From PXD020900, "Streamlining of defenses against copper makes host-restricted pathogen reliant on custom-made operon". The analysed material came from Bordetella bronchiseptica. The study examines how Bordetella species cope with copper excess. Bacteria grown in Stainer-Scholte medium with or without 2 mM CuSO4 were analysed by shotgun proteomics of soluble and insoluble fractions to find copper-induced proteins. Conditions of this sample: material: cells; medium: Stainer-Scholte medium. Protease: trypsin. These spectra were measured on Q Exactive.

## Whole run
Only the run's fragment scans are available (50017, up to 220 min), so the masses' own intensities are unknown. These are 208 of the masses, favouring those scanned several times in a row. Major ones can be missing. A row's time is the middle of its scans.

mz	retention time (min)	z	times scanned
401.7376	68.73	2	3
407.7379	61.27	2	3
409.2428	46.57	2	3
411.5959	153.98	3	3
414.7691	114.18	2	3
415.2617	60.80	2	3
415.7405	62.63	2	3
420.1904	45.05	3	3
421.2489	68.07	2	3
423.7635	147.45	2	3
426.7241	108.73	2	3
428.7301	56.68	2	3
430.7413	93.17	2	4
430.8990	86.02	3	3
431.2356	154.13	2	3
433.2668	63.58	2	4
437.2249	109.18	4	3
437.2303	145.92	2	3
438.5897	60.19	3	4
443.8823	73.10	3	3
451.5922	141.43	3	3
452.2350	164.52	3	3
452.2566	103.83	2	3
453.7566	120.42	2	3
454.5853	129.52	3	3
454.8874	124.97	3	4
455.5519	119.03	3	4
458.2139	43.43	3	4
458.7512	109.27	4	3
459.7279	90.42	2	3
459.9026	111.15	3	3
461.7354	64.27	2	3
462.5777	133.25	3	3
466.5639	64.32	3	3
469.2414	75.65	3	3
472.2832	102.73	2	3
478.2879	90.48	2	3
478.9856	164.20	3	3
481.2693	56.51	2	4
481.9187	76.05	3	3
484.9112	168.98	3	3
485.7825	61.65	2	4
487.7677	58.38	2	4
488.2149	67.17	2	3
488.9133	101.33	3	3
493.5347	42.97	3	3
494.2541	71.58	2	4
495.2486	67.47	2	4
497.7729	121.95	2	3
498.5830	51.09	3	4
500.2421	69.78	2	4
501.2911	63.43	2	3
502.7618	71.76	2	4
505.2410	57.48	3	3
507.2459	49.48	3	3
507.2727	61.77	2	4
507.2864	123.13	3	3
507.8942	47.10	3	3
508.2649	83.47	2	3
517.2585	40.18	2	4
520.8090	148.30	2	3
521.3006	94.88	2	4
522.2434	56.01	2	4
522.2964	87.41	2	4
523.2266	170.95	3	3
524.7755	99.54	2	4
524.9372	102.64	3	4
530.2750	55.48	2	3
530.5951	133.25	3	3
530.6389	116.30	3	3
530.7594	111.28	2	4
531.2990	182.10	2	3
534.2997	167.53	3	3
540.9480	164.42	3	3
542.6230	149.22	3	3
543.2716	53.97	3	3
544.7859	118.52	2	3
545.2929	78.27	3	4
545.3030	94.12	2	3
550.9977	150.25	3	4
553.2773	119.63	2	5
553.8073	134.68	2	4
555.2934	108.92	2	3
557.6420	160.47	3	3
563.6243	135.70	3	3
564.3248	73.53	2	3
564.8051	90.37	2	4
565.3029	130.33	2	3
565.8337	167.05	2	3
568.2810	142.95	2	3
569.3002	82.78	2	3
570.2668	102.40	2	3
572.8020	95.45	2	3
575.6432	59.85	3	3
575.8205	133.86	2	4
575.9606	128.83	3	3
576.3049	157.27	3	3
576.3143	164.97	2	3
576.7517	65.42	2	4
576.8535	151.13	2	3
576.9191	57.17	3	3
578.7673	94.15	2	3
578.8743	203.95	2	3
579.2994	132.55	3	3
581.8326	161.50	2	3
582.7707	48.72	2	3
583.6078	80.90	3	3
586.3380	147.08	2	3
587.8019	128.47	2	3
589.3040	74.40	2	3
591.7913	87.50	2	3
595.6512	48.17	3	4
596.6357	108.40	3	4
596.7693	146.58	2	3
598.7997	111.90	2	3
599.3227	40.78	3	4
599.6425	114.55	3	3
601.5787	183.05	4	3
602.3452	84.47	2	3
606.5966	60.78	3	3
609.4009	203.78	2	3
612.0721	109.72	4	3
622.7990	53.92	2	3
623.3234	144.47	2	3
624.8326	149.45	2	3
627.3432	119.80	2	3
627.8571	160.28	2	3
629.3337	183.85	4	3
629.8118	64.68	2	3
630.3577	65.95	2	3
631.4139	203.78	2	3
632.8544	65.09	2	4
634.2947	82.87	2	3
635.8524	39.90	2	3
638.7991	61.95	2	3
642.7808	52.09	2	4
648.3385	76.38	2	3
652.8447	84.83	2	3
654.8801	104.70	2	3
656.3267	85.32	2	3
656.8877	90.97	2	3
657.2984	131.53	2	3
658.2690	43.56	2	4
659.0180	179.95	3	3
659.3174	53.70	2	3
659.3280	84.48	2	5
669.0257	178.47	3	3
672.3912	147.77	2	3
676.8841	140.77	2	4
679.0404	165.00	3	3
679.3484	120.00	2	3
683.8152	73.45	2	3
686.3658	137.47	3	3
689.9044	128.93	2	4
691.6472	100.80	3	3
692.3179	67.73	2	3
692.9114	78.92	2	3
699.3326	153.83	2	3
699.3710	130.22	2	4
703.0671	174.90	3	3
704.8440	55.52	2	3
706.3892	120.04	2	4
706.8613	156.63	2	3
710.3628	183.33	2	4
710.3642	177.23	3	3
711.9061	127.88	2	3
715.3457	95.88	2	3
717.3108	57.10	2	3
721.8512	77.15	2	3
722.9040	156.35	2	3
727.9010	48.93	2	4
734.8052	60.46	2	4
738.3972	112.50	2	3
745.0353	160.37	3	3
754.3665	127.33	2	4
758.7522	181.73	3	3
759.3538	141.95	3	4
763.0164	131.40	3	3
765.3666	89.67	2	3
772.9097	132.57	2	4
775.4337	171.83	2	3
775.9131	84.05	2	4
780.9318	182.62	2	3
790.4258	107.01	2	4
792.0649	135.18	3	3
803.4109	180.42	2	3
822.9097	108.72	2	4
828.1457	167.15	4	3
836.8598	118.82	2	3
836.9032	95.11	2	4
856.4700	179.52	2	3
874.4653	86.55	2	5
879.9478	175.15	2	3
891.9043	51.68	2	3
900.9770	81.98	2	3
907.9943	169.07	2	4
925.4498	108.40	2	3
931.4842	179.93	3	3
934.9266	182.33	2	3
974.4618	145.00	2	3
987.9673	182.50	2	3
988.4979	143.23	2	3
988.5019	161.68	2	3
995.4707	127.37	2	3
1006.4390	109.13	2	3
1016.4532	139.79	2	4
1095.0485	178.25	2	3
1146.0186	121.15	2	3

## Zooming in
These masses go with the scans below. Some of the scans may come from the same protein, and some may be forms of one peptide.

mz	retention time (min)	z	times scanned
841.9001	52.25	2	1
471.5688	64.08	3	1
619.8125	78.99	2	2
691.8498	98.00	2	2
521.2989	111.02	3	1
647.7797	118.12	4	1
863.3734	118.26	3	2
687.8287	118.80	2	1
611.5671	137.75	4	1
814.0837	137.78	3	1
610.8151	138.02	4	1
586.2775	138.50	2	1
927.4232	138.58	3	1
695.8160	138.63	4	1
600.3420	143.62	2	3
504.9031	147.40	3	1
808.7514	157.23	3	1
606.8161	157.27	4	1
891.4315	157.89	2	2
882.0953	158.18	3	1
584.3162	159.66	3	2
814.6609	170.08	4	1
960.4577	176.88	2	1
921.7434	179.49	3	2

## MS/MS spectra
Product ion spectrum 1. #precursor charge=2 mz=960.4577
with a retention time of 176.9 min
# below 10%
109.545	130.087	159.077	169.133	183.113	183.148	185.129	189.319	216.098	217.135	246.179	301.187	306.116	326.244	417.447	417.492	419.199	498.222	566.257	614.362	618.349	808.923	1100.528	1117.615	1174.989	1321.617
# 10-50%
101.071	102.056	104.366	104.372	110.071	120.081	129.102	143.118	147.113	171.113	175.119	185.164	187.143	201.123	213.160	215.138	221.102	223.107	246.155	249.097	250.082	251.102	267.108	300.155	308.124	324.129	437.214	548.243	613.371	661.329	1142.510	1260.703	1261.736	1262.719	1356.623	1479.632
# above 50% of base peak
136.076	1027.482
Marked peaks:
175.119 y1
246.155 y2
1027.482 y9
1142.510 y10
267.108 b2
324.129 b3
437.214 b4
566.257 b5
249.097 b2-H2O
306.116 b3-H2O
419.199 b4-H2O
548.243 b5-H2O
661.329 b6-H2O
102.056 a1
143.118 internal GL-CO
171.113 internal GL
185.164 internal LV-CO
213.160 internal LV
300.155 internal GLE
110.071 immonium H
120.081 immonium F
136.076 immonium Y
Potential peptides:
- EHGLELVDPGYFSTEAR - confident
Source protein: Isoaspartyl peptidase (BB3714, A0A0H3LU81)

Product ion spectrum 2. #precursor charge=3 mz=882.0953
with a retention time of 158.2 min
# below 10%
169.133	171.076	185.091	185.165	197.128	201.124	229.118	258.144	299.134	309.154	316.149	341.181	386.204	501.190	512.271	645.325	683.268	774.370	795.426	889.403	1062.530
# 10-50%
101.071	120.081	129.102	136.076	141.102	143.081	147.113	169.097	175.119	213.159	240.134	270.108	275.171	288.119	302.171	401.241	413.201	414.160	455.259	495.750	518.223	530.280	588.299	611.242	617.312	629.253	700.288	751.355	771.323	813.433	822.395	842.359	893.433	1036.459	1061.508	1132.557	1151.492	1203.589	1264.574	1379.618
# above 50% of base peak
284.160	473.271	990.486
Marked peaks:
147.113 y1
275.171 y2
473.271 y4
588.299 y5
751.355 y6
822.395 y7
893.433 y8
990.486 y9
495.750 y9++
1132.557 y11
1203.589 y12
302.171 b3
401.241 b4
530.280 b5
617.312 b6
813.433 b8
129.102 y1-H2O
258.144 y2-NH3
455.259 y4-H2O
171.076 b2-H2O
284.160 b3-H2O
512.271 b5-H2O
795.426 b8-H2O
141.102 internal AP-CO
143.081 internal AA
169.097 internal AP
169.133 internal PV-CO
185.091 internal SP
185.165 internal LV-CO
197.128 internal PV
201.124 internal VE-CO
213.159 internal LV
229.118 internal VE
240.134 internal AAP
299.134 internal PSN
316.149 internal VES
413.201 internal VESP
414.160 internal PSND
501.190 internal PSNDS
518.223 internal PAAYD
629.253 internal PSNDSQ
101.071 immonium Q
136.076 immonium Y
Potential peptides:
- STLVESPVPSNDSQAAAPAAYDPTQK - confident
Source protein: Lipoyl synthase (lipA, Q7WR00)

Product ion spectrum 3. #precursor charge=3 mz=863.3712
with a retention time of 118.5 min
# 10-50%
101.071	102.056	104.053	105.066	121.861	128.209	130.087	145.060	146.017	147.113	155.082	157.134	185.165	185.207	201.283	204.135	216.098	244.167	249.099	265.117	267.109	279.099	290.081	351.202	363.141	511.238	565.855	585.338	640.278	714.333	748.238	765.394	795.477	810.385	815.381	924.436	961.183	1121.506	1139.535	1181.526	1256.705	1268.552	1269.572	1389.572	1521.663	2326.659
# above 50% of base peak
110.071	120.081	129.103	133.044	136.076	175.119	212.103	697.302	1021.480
Marked peaks:
147.113 y1
204.135 y2
351.202 y3
511.238 y4
640.278 y5
697.302 y6
810.385 y7
924.436 y8
1021.480 y9
1181.526 y10
1268.552 y11
267.109 b2
129.103 y1-H2O
130.087 y1-NH3
249.099 b2-H2O
363.141 b3-H2O
714.333 b6-H2O
1389.572 b12-H2O
102.056 a1
212.103 internal PN
290.081 internal C(cam)E
110.071 immonium H
120.081 immonium F
133.044 immonium C(cam)
Potential peptides:
- EHNLHTVC(cam)EEASC(cam)PNIGEC(cam)FGK - confident
Source protein: Lipoyl synthase (lipA, Q7WR00)

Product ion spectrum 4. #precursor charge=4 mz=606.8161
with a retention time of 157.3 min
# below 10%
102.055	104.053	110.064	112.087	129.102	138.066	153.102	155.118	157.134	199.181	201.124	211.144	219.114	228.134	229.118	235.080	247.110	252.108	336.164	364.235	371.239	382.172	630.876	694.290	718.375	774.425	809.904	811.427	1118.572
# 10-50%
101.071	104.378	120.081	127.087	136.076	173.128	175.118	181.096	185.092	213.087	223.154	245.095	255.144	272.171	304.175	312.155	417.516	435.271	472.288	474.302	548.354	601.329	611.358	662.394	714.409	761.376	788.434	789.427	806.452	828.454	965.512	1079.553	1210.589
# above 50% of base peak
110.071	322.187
Marked peaks:
175.118 y1
272.171 y2
371.239 y3
472.288 y4
601.329 y5
714.409 y6
828.454 y7
965.512 y8
1079.553 y9
1210.589 y10
761.376 y13++
809.904 y14++
322.187 b3
435.271 b4
548.354 b5
662.394 b6
806.452 b8
255.144 y2-NH3
228.134 y4-NH3++
811.427 y7-NH3
304.175 b3-H2O
788.434 b8-H2O
789.427 b8-NH3
157.134 a2
173.128 internal TV-CO
185.092 internal PD-CO
201.124 internal TV
213.087 internal PD
252.108 internal NH
312.155 internal PDV
364.235 internal LHI
102.055 immonium E
104.053 immonium M
110.071 immonium H
112.087 immonium R-NH3
Potential peptides:
- ALHILNSGPPDVMNHNLETVPR - confident
Source protein: Lipoyl synthase (lipA, Q7WR00)

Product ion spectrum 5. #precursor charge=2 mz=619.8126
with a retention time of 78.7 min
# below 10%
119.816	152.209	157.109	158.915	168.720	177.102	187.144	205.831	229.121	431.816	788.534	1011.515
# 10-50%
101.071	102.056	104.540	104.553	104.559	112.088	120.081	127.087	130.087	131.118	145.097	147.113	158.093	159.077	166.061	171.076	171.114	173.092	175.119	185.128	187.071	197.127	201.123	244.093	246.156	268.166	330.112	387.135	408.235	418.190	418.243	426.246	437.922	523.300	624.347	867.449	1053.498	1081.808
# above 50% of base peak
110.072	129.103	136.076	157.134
Marked peaks: none made
Potential peptides: no reliable match

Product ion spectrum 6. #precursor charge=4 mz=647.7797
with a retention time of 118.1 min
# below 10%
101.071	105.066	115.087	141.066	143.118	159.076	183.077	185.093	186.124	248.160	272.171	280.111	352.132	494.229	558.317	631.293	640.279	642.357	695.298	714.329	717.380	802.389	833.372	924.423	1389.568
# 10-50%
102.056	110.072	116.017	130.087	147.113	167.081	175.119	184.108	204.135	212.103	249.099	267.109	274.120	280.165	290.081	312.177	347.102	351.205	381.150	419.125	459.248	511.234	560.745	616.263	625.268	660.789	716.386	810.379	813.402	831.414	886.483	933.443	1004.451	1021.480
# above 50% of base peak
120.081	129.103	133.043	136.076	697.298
The same neutral mass as scan 3, in a different charge state and at about the same time. Shared peaks include that scan's y2, y3, y4, y5, y6, y7, y8 and y9.
Marked peaks:
147.113 y1
204.135 y2
351.205 y3
511.234 y4
640.279 y5
697.298 y6
810.379 y7
924.423 y8
1021.480 y9
267.109 b2
381.150 b3
494.229 b4
631.293 b5
831.414 b7
560.745 b9++
625.268 b10++
660.789 b11++
129.103 y1-H2O
130.087 y1-NH3
186.124 y2-H2O
1004.451 y9-NH3
249.099 b2-H2O
714.329 b6-H2O
813.402 b7-H2O
616.263 b10-H2O++
1389.568 b12-H2O
695.298 b12-H2O++
102.056 a1
141.066 internal AS-H2O
159.076 internal AS
184.108 internal PN-CO
212.103 internal PN
290.081 internal C(cam)E
347.102 internal GEC(cam)
419.125 internal C(cam)EE
110.072 immonium H
120.081 immonium F
133.043 immonium C(cam)
Potential peptides:
- EHNLHTVC(cam)EEASC(cam)PNIGEC(cam)FGK - confident
Source protein: Lipoyl synthase (lipA, Q7WR00)

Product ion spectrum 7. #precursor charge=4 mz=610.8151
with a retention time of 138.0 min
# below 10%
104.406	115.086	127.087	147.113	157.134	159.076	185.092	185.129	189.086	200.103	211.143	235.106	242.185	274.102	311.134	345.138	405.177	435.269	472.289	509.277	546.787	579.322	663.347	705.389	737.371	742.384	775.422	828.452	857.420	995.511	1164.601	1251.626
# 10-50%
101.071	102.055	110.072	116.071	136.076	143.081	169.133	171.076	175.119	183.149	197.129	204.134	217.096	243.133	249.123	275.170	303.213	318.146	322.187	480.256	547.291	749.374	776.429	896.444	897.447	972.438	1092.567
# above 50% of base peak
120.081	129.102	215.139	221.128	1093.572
Compared with scan 4, this peptide measures about 16.00 Da heavier. Shared peaks include that scan's b3, b4, y1, y4 and y7.
Marked peaks:
175.119 y1
472.289 y4
828.452 y7
663.347 y11++
185.129 b2
322.187 b3
435.269 b4
157.134 a2
102.055 immonium E
110.072 immonium H
Potential peptides:
- ALHILNSGPPDVM(ox)NHNLETVPR - fairly confident
Source protein: Lipoyl synthase (lipA, Q7WR00)
Apparently also in the isolation window: LESTFSAPVFSTEEKR (3+, m/z 609.97): b2 243.133, y2 303.213, y6 749.374, y7 896.444, y8 995.511, y9 1092.567

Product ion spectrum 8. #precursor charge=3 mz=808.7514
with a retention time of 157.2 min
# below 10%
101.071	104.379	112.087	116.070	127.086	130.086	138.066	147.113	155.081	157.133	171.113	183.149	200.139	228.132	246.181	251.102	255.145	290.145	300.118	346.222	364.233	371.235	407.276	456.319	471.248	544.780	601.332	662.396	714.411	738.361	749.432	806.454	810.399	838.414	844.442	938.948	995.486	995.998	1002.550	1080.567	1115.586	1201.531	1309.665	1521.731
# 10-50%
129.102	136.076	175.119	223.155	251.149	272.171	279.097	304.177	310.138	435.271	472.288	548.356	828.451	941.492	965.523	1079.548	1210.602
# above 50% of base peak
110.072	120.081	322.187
Same neutral mass as scan 4, in a different charge state and at about the same time. Recurring here: that scan's y3, y4, y5, y6, y7, y8, y9 and y10.
Marked peaks:
175.119 y1
272.171 y2
371.235 y3
472.288 y4
601.332 y5
714.411 y6
828.451 y7
965.523 y8
1079.548 y9
1210.602 y10
1309.665 y11
1521.731 y13
838.414 y15++
938.948 y17++
995.486 y18++
322.187 b3
435.271 b4
548.356 b5
662.396 b6
749.432 b7
806.454 b8
1115.586 b11
255.145 y2-NH3
228.132 y4-NH3++
304.177 b3-H2O
157.133 a2
407.276 a4
127.086 internal GP-CO
155.081 internal GP
223.155 internal LH-CO
251.149 internal LH
310.138 internal PPD
364.233 internal LHI
110.072 immonium H
112.087 immonium R-NH3
Potential peptides:
- ALHILNSGPPDVMNHNLETVPR - confident
Source protein: Lipoyl synthase (lipA, Q7WR00)

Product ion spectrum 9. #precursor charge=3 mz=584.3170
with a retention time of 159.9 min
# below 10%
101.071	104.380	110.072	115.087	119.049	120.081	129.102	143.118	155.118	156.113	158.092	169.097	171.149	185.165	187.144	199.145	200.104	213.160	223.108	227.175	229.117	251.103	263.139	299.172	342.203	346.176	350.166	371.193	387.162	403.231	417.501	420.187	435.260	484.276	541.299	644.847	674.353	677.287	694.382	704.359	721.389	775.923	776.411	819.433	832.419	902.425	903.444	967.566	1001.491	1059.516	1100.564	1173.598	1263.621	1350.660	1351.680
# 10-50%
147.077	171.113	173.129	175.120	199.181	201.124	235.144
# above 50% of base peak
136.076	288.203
Marked peaks:
175.120 y1
288.203 y2
403.231 y3
674.353 y5
644.847 y11++
694.382 y12++
819.433 y14++
201.124 b2
158.092 y1-NH3
1059.516 y9-NH3
346.176 b3-H2O
173.129 a2
171.149 internal VV-CO
185.165 internal VI-CO
199.145 internal VV
213.160 internal VI
223.108 internal SY-CO
229.117 internal DL
235.144 internal YV-CO
251.103 internal SY
263.139 internal YV
387.162 internal DRD
136.076 immonium Y
Potential peptides:
- LSYVVITSVDRDDLR - confident
Source protein: Lipoyl synthase (lipA, Q7WR00)

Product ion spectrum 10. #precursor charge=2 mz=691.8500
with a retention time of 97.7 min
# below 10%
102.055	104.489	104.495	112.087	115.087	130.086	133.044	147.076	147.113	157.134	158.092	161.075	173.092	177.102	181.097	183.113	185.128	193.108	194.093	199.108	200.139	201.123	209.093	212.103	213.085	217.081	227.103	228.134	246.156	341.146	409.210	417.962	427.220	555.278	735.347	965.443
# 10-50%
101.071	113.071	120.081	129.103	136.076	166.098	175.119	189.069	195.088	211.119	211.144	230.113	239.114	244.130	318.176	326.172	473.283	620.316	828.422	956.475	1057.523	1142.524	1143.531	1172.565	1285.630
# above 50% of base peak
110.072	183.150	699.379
Marked peaks:
175.119 y1
246.156 y2
473.283 y4
699.379 y6
828.422 y7
956.475 y8
1057.523 y9
1172.565 y10
1285.630 y11
211.144 b2
326.172 b3
427.220 b4
555.278 b5
158.092 y1-NH3
409.210 b4-H2O
183.150 a2
157.134 internal LA-CO
185.128 internal LA
199.108 internal EP-CO
200.139 internal NL-CO
209.093 internal EP-H2O
212.103 internal TQ-H2O
217.081 internal DT
227.103 internal EP
228.134 internal NL
230.113 internal TQ
341.146 internal PEN
101.071 immonium Q
102.055 immonium E
112.087 immonium R-NH3
Potential peptides:
- PLDTQEPENLAR - confident
Source protein: Lipoyl synthase (lipA, Q7WR00)

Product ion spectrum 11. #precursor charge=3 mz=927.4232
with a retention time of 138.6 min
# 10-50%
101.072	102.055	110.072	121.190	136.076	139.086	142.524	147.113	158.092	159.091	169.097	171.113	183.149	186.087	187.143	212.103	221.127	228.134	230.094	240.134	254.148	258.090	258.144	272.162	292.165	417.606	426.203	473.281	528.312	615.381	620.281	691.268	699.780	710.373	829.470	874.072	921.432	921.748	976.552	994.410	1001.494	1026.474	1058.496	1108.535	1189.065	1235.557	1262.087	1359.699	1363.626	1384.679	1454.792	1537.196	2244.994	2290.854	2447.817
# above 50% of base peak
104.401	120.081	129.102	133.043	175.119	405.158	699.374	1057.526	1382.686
Compared with scan 10, the neutral mass is about 1397.56 Da heavier. Recurring here: scan 10's y1, y4, y6 and y9.
Marked peaks:
175.119 y1
473.281 y4
699.374 y6
1057.526 y9
1382.686 y12
1001.494 y18++
1108.535 y20++
1262.087 y22++
874.072 y23+++
258.090 b2
405.158 b3
699.780 b12++
158.092 y1-NH3
691.268 b12-NH3++
133.043 a1
230.094 a2
921.748 prec-NH3+++
228.134 internal NL
101.072 immonium Q
102.055 immonium E
110.072 immonium H
120.081 immonium F
Potential peptides:
- C(cam)PFC(cam)DVGHGRPDPLDTQEPENLAR - fairly confident
Source protein: Lipoyl synthase (lipA, Q7WR00)

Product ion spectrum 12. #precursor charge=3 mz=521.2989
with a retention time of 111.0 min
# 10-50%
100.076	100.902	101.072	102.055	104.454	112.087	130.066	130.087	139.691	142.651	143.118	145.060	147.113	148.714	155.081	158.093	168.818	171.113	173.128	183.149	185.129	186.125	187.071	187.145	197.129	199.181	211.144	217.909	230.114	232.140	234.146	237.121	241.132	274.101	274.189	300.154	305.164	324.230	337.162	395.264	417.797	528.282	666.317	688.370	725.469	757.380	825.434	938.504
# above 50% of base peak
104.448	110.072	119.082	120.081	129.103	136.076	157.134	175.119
Marked peaks:
175.119 y1
688.370 y8
825.434 y9
230.114 b2
158.093 y1-NH3
324.230 internal PII
395.264 internal PIIA
101.072 immonium Q
110.072 immonium H
112.087 immonium R-NH3
Potential peptides:
- TQPIIAIHGGAGAISR - leaning
Source protein: Isoaspartyl peptidase (BB3714, A0A0H3LU81), if the peptide is right

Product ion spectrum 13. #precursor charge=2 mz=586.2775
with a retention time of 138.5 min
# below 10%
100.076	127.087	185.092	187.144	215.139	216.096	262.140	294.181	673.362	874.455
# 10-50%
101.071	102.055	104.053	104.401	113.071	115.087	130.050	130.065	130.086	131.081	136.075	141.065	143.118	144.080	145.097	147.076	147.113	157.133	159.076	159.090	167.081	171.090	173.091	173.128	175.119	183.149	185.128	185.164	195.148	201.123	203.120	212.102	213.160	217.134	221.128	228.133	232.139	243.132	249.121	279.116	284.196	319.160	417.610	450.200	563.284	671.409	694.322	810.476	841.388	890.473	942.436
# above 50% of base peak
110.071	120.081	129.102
Marked peaks:
147.113 y1
262.140 y2
319.160 y3
450.200 y4
563.284 y5
694.322 y6
841.388 y7
942.436 y8
159.076 b2
129.102 y1-H2O
130.086 y1-NH3
141.065 b2-H2O
212.102 b3-H2O
131.081 a2
104.053 immonium M
120.081 immonium F
Potential peptides:
- GTATFMIMGDK - confident
Source protein: Lipoyl synthase (lipA, Q7WR00)

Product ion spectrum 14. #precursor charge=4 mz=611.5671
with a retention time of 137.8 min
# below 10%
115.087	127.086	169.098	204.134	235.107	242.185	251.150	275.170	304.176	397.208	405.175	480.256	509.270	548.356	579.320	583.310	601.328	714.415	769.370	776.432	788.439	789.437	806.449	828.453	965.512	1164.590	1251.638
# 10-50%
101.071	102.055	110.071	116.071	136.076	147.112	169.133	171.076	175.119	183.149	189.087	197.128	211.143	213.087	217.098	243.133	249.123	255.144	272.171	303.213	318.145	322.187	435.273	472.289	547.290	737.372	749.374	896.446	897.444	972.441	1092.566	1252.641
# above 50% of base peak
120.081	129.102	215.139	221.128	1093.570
Marked peaks:
175.119 y1
272.171 y2
472.289 y4
601.328 y5
714.415 y6
828.453 y7
965.512 y8
769.370 y13++
322.187 b3
435.273 b4
548.356 b5
806.449 b8
255.144 y2-NH3
583.310 y5-H2O
737.372 y13-CH4SO++
304.176 b3-H2O
788.439 b8-H2O
102.055 immonium E
110.071 immonium H
789.437 b8-H2O M+1
Potential peptides:
- ALHILNSGPPDVM(ox)NHNLETVPR at M+3 - confident
Source protein: Lipoyl synthase (lipA, Q7WR00)

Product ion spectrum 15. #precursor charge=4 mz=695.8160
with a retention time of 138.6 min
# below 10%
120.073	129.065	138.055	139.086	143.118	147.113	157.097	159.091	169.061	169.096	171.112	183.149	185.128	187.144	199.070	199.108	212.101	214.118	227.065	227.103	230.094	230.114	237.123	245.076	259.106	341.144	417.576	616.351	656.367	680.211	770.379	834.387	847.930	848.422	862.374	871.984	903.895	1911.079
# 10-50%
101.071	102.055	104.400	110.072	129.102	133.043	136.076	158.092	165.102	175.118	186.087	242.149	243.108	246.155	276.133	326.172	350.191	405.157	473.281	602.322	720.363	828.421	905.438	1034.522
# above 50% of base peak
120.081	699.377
Same neutral mass as scan 11, at another charge and at about the same time. Shared peaks include that scan's b3, y1, y4 and y6.
Marked peaks:
175.118 y1
246.155 y2
473.281 y4
602.322 y5
699.377 y6
350.191 y6++
828.421 y7
405.157 b3
680.211 b5
862.374 b15++
158.092 y1-NH3
903.895 b16-H2O++
133.043 a1
230.094 a2
129.102 internal VG-CO
157.097 internal VG
185.128 internal LA
199.108 internal EP-CO
212.101 internal TQ-H2O
227.103 internal EP
230.114 internal TQ
326.172 internal DPL
341.144 internal PEN
101.071 immonium Q
102.055 immonium E
110.072 immonium H
120.081 immonium F
Potential peptides:
- C(cam)PFC(cam)DVGHGRPDPLDTQEPENLAR - fairly confident
Source protein: Lipoyl synthase (lipA, Q7WR00)

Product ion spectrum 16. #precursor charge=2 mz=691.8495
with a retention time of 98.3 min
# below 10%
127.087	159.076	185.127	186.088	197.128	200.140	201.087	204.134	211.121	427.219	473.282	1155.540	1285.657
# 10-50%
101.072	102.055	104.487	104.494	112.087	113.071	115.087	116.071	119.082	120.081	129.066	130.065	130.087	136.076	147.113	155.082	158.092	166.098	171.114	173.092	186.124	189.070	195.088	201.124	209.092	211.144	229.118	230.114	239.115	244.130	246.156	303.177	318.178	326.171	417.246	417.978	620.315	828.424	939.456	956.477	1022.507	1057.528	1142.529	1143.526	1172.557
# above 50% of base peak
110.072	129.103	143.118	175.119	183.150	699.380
The same precursor as scan 10. Recurring here: scan 10's y1, y2, y4, y6, y7, y8, y9 and y10.
Marked peaks:
175.119 y1
246.156 y2
473.282 y4
699.380 y6
828.424 y7
956.477 y8
1057.528 y9
1172.557 y10
211.144 b2
326.171 b3
427.219 b4
158.092 y1-NH3
939.456 y8-NH3
183.150 a2
101.072 immonium Q
102.055 immonium E
112.087 immonium R-NH3
Potential peptides:
- PLDTQEPENLAR - confident
Source protein: Lipoyl synthase (lipA, Q7WR00)

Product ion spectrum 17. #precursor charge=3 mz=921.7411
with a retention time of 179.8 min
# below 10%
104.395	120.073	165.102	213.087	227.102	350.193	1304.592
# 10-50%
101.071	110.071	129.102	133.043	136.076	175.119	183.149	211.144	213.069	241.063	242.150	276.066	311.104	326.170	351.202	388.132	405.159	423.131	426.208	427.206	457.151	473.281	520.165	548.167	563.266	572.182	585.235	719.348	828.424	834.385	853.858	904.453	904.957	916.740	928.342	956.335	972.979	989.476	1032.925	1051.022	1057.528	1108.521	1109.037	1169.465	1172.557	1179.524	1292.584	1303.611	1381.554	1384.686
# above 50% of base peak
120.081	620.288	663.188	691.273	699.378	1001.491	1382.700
Against scan 15, the neutral mass is about 17.03 Da lighter. The peaks in common include that scan's y1, y4, y6, y6++ and y7. Shifted by that mass, divided by the ion's charge: that scan's b3 to 388.132, b5 to 663.188, b15++ to 853.858.
Marked peaks:
175.119 y1
473.281 y4
699.378 y6
350.193 y6++
828.424 y7
1057.528 y9
1172.557 y10
1382.700 y12
904.453 y16++
972.979 y17++
1001.491 y18++
1051.022 y19++
1108.521 y20++
241.063 b2
388.132 b3
548.167 b4
663.188 b5
956.335 b8
1169.465 b10
585.235 b10++
1381.554 b12
691.273 b12++
853.858 b15++
1032.925 b18++
213.069 a2
520.165 a4
928.342 a8
183.149 internal PL-CO
211.144 internal PL
213.087 internal PD
227.102 internal EP
276.066 internal C(cam)D
326.170 internal DPL
405.159 internal PFC(cam)
423.131 internal FC(cam)D
426.208 internal GRPD
101.071 immonium Q
110.071 immonium H
120.081 immonium F
133.043 immonium C(cam)
904.957 y16++ M+1
Potential peptides:
- C(pyrocam)PFC(cam)DVGHGRPDPLDTQEPENLAR - leaning
Source protein: Lipoyl synthase (lipA, Q7WR00), if the peptide is right

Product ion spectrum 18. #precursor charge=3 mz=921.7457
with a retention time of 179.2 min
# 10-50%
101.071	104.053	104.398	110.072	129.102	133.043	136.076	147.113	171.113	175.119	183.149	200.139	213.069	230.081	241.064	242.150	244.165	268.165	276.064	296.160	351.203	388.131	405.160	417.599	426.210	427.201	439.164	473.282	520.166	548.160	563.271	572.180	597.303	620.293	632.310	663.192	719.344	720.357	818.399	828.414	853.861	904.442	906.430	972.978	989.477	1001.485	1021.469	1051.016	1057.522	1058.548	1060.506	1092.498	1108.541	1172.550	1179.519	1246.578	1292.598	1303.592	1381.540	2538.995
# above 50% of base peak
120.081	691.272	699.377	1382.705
Compared with scan 15, this peptide measures about 17.02 Da lighter. The peaks in common include that scan's y1, y4, y6 and y7. Shifted by that mass, divided by the ion's charge: scan 15's b3 to 388.131, b5 to 663.192, b15++ to 853.861.
Marked peaks:
175.119 y1
473.282 y4
699.377 y6
828.414 y7
1057.522 y9
1172.550 y10
1382.705 y12
904.442 y16++
972.978 y17++
1001.485 y18++
1051.016 y19++
1108.541 y20++
241.064 b2
388.131 b3
548.160 b4
663.192 b5
1381.540 b12
691.272 b12++
853.861 b15++
213.069 a2
520.166 a4
276.064 internal C(cam)D
405.160 internal PFC(cam)
426.210 internal GRPD
101.071 immonium Q
110.072 immonium H
120.081 immonium F
133.043 immonium C(cam)
Potential peptides:
- C(pyrocam)PFC(cam)DVGHGRPDPLDTQEPENLAR - leaning
Source protein: Lipoyl synthase (lipA, Q7WR00), if the peptide is right

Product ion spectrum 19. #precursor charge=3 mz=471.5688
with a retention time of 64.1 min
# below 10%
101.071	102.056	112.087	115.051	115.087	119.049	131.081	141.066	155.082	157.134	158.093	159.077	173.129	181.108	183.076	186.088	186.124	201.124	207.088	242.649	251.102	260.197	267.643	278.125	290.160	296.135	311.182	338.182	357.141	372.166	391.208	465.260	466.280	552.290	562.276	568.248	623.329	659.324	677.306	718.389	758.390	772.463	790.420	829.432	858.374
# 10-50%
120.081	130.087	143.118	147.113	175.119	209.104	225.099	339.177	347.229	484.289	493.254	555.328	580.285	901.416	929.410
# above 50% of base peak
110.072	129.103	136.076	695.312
Marked peaks:
147.113 y1
260.197 y2
347.229 y3
484.289 y4
242.649 y4++
555.328 y5
718.389 y6
183.076 b2
339.177 b3
493.254 b5
580.285 b6
695.312 b7
858.374 b8
929.410 b9
129.103 y1-H2O
130.087 y1-NH3
466.280 y4-H2O
562.276 b6-H2O
677.306 b7-H2O
568.248 b11-H2O++
155.082 a2
311.182 a3
465.260 a5
552.290 a6
901.416 a9
173.129 internal SL-CO
181.108 internal AH-CO
201.124 internal SL
207.088 internal HS-H2O
209.104 internal AH
225.099 internal HS
278.125 internal AHS-H2O
296.135 internal AHS
338.182 internal HSL
357.141 internal PGSD
372.166 internal YAH
101.071 immonium Q
110.072 immonium H
112.087 immonium R-NH3
136.076 immonium Y
Potential peptides:
- (pyro)-QARPGSDYAHSLK - confident
Source protein: Lipoyl synthase (lipA, Q7WR00)

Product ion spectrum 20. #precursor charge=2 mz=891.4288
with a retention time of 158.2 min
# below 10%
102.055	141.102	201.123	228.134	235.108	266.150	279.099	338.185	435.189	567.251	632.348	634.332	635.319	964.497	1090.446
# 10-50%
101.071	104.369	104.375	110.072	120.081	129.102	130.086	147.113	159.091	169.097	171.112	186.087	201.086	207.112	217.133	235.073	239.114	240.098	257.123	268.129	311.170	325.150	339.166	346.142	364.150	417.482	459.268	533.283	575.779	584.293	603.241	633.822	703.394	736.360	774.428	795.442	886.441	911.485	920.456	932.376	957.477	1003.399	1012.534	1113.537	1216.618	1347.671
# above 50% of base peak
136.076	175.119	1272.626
Marked peaks:
175.119 y1
533.283 y5
632.348 y6
703.394 y7
774.428 y8
911.485 y9
1012.534 y10
1216.618 y12
1347.671 y13
201.086 b2
364.150 b3
435.189 b4
346.142 b3-H2O
102.055 a1
228.134 internal AVG
110.072 immonium H
120.081 immonium F
136.076 immonium Y
Potential peptides:
- EAYAMGFTHAAVGAMVR - confident
Source protein: Lipoyl synthase (lipA, Q7WR00)

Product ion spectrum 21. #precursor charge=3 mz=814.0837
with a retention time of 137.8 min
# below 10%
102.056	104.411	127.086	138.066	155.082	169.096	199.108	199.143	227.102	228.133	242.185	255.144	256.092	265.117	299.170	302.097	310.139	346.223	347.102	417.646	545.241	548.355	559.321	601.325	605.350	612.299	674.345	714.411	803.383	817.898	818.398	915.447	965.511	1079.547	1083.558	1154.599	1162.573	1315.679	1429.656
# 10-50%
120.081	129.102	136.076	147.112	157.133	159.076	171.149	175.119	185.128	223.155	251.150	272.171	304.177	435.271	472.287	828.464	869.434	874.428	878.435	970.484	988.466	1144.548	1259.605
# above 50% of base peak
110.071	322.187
Same neutral mass as scan 7, in a different charge state and at about the same time. Recurring here: scan 7's b2, b3, b4, y1, y4 and y7.
Marked peaks:
175.119 y1
272.171 y2
472.287 y4
601.325 y5
714.411 y6
828.464 y7
965.511 y8
1079.547 y9
817.898 y14++
185.128 b2
322.187 b3
435.271 b4
548.355 b5
255.144 y2-NH3
228.133 y4-NH3++
304.177 b3-H2O
157.133 a2
127.086 internal GP-CO
155.082 internal GP
223.155 internal LH-CO
251.150 internal LH
310.139 internal PPD
102.056 immonium E
110.071 immonium H
818.398 y14++ M+1
Potential peptides:
- ALHILNSGPPDVM(ox)NHNLETVPR - confident
Source protein: Lipoyl synthase (lipA, Q7WR00)

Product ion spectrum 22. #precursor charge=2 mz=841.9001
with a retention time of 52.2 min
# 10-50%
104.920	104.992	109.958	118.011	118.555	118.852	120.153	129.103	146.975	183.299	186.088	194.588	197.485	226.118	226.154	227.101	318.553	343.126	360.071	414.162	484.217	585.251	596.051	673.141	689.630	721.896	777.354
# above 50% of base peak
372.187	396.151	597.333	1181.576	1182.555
Marked peaks:
372.187 y3
597.333 y5
1181.576 y11
186.088 b2
343.126 b4-NH3
414.162 b5-NH3
484.217 b6-H2O
585.251 internal PETGAE
Potential peptides:
- QGSSAAPETGAEPKPQQ - fairly confident
Source protein: Outer membrane lipid asymmetry maintenance protein MlaD (mlaD, A0ABR4RKE7)

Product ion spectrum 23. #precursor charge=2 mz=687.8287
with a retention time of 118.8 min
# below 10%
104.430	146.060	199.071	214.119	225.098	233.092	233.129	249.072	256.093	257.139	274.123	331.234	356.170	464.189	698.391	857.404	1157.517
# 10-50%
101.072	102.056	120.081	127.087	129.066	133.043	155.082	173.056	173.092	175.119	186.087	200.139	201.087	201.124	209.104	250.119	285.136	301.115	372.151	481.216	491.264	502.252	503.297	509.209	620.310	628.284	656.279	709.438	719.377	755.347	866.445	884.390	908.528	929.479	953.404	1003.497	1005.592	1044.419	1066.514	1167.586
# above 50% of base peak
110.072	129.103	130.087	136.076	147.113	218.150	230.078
Marked peaks:
147.113 y1
218.150 y2
331.234 y3
491.264 y4
620.310 y5
719.377 y6
866.445 y7
1003.497 y8
502.252 y8++
173.056 b2
230.078 b3
301.115 b4
372.151 b5
509.209 b6
656.279 b7
755.347 b8
884.390 b9
1044.419 b10
129.103 y1-H2O
130.087 y1-NH3
200.139 y2-H2O
201.124 y2-NH3
481.216 a6
628.284 a7
101.072 internal GA-CO
129.066 internal GA
186.087 internal GGA
209.104 internal AH
257.139 internal HF-CO
274.123 internal C(cam)I
285.136 internal HF
356.170 internal AHF
102.056 immonium E
110.072 immonium H
120.081 immonium F
133.043 immonium C(cam)
Potential peptides:
- DGGAAHFVEC(cam)IAK - confident
Source protein: Lipoyl synthase (lipA, Q7WR00)

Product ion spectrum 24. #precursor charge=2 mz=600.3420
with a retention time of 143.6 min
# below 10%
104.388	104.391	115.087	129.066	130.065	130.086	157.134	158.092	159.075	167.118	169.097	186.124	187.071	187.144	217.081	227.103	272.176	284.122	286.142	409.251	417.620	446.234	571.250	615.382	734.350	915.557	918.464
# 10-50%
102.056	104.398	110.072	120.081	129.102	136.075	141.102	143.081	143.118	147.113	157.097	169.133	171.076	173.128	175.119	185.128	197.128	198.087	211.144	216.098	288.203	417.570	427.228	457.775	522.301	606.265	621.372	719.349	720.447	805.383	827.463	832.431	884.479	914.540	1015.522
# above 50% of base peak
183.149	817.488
Marked peaks:
175.119 y1
522.301 y4
621.372 y5
720.447 y6
817.488 y7
409.251 y7++
914.540 y8
457.775 y8++
157.097 b2
286.142 b3
158.092 y1-NH3
129.102 a2
284.122 internal GEP
102.056 immonium E
136.075 immonium Y
Potential peptides:
- VGEPPVVAIYR - confident
Source protein: Isoaspartyl peptidase (BB3714, A0A0H3LU81)

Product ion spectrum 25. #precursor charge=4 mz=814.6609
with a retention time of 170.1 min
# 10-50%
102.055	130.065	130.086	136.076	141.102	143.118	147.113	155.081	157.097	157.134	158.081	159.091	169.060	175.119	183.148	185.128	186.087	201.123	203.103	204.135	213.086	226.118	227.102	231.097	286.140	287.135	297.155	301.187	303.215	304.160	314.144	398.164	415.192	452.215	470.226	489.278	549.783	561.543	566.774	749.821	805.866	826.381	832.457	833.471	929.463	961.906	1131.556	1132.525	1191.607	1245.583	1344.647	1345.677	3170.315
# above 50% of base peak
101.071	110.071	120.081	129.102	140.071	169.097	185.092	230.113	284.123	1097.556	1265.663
Marked peaks:
147.113 y1
303.215 y2
489.278 y4
929.463 y8
1097.556 y10
1265.663 y12
231.097 b2
129.102 y1-H2O
130.086 y1-NH3
1191.607 y23-H2O++
213.086 b2-H2O
102.055 a1
203.103 a2
226.118 internal PGA
284.123 internal PAD
287.135 internal TQG
297.155 internal QPA
314.144 internal QGQ
415.192 internal TQGQ
452.215 internal PAPAD
101.071 immonium Q
110.071 immonium H
Potential peptides:
- ETPGAAVLDHDGQALVTQGQPAPADPLDADRK at M+2 - tentative
Source protein: Isoaspartyl peptidase (BB3714, A0A0H3LU81), if the peptide is right

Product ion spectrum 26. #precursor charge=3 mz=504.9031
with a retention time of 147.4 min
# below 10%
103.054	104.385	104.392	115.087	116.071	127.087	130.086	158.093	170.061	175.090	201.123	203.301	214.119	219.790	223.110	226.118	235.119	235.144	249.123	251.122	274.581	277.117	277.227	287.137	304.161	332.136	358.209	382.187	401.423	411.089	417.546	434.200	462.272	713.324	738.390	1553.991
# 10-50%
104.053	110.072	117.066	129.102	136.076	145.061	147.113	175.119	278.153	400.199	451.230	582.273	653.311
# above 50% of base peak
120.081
Marked peaks:
175.119 y1
304.161 y2
451.230 y3
226.118 y3++
582.273 y4
653.311 y5
400.199 b3
713.324 b6
158.093 y1-NH3
287.137 y2-NH3
434.200 y3-NH3
382.187 b3-H2O
235.144 a2
235.119 internal HP
249.123 internal TF
277.117 internal FE
104.053 immonium M
110.072 immonium H
120.081 immonium F
136.076 immonium Y
Potential peptides:
- YVHPDTFAMFER - confident
Source protein: Lipoyl synthase (lipA, Q7WR00)

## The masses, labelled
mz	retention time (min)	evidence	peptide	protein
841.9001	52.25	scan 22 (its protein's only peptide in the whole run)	QGSSAAPETGAEPKPQQ	mlaD (rests on one peptide)
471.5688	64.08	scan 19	(pyro)-QARPGSDYAHSLK	lipA
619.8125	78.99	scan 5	unknown	-
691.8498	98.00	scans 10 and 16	PLDTQEPENLAR	lipA
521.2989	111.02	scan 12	TQPIIAIHGGAGAISR (uncertain)	Isoaspartyl peptidase (A0A0H3LU81), if the peptide is right
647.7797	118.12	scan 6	EHNLHTVC(cam)EEASC(cam)PNIGEC(cam)FGK	lipA
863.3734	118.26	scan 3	EHNLHTVC(cam)EEASC(cam)PNIGEC(cam)FGK	lipA
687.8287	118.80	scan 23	DGGAAHFVEC(cam)IAK	lipA
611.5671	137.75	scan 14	ALHILNSGPPDVM(ox)NHNLETVPR at M+3	lipA
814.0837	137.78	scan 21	ALHILNSGPPDVM(ox)NHNLETVPR	lipA
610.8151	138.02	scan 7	ALHILNSGPPDVM(ox)NHNLETVPR	lipA
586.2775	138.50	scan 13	GTATFMIMGDK	lipA
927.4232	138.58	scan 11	C(cam)PFC(cam)DVGHGRPDPLDTQEPENLAR	lipA
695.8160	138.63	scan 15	C(cam)PFC(cam)DVGHGRPDPLDTQEPENLAR	lipA
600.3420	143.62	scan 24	VGEPPVVAIYR	Isoaspartyl peptidase (A0A0H3LU81)
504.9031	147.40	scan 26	YVHPDTFAMFER	lipA
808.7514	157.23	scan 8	ALHILNSGPPDVMNHNLETVPR	lipA
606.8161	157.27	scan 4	ALHILNSGPPDVMNHNLETVPR	lipA
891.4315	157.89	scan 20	EAYAMGFTHAAVGAMVR	lipA
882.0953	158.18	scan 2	STLVESPVPSNDSQAAAPAAYDPTQK	lipA
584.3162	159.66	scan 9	LSYVVITSVDRDDLR	lipA
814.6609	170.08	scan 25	ETPGAAVLDHDGQALVTQGQPAPADPLDADRK at M+2 (uncertain)	Isoaspartyl peptidase (A0A0H3LU81), if the peptide is right
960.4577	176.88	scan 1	EHGLELVDPGYFSTEAR	Isoaspartyl peptidase (A0A0H3LU81)
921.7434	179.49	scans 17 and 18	C(pyrocam)PFC(cam)DVGHGRPDPLDTQEPENLAR (uncertain)	lipA, if the peptide is right

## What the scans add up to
- Scans 1 and 24: 2 peptides of Isoaspartyl peptidase (BB3714, A0A0H3LU81). These scans cover residues 133-149 and 316-326 of its 326 residues. Scans 12 and 25 may belong here too.
- Scans 2, 3, 4, 6, 7, 8, 9, 10, 11, 13, 14, 15, 16, 19, 20, 21, 23 and 26: 11 peptides of Lipoyl synthase (lipA, Q7WR00). These scans cover residues 2-27, 73-105, 110-133, 140-167, 191-212, 216-228 and 290-318 of its 333 residues. Scans 17 and 18 may belong here too.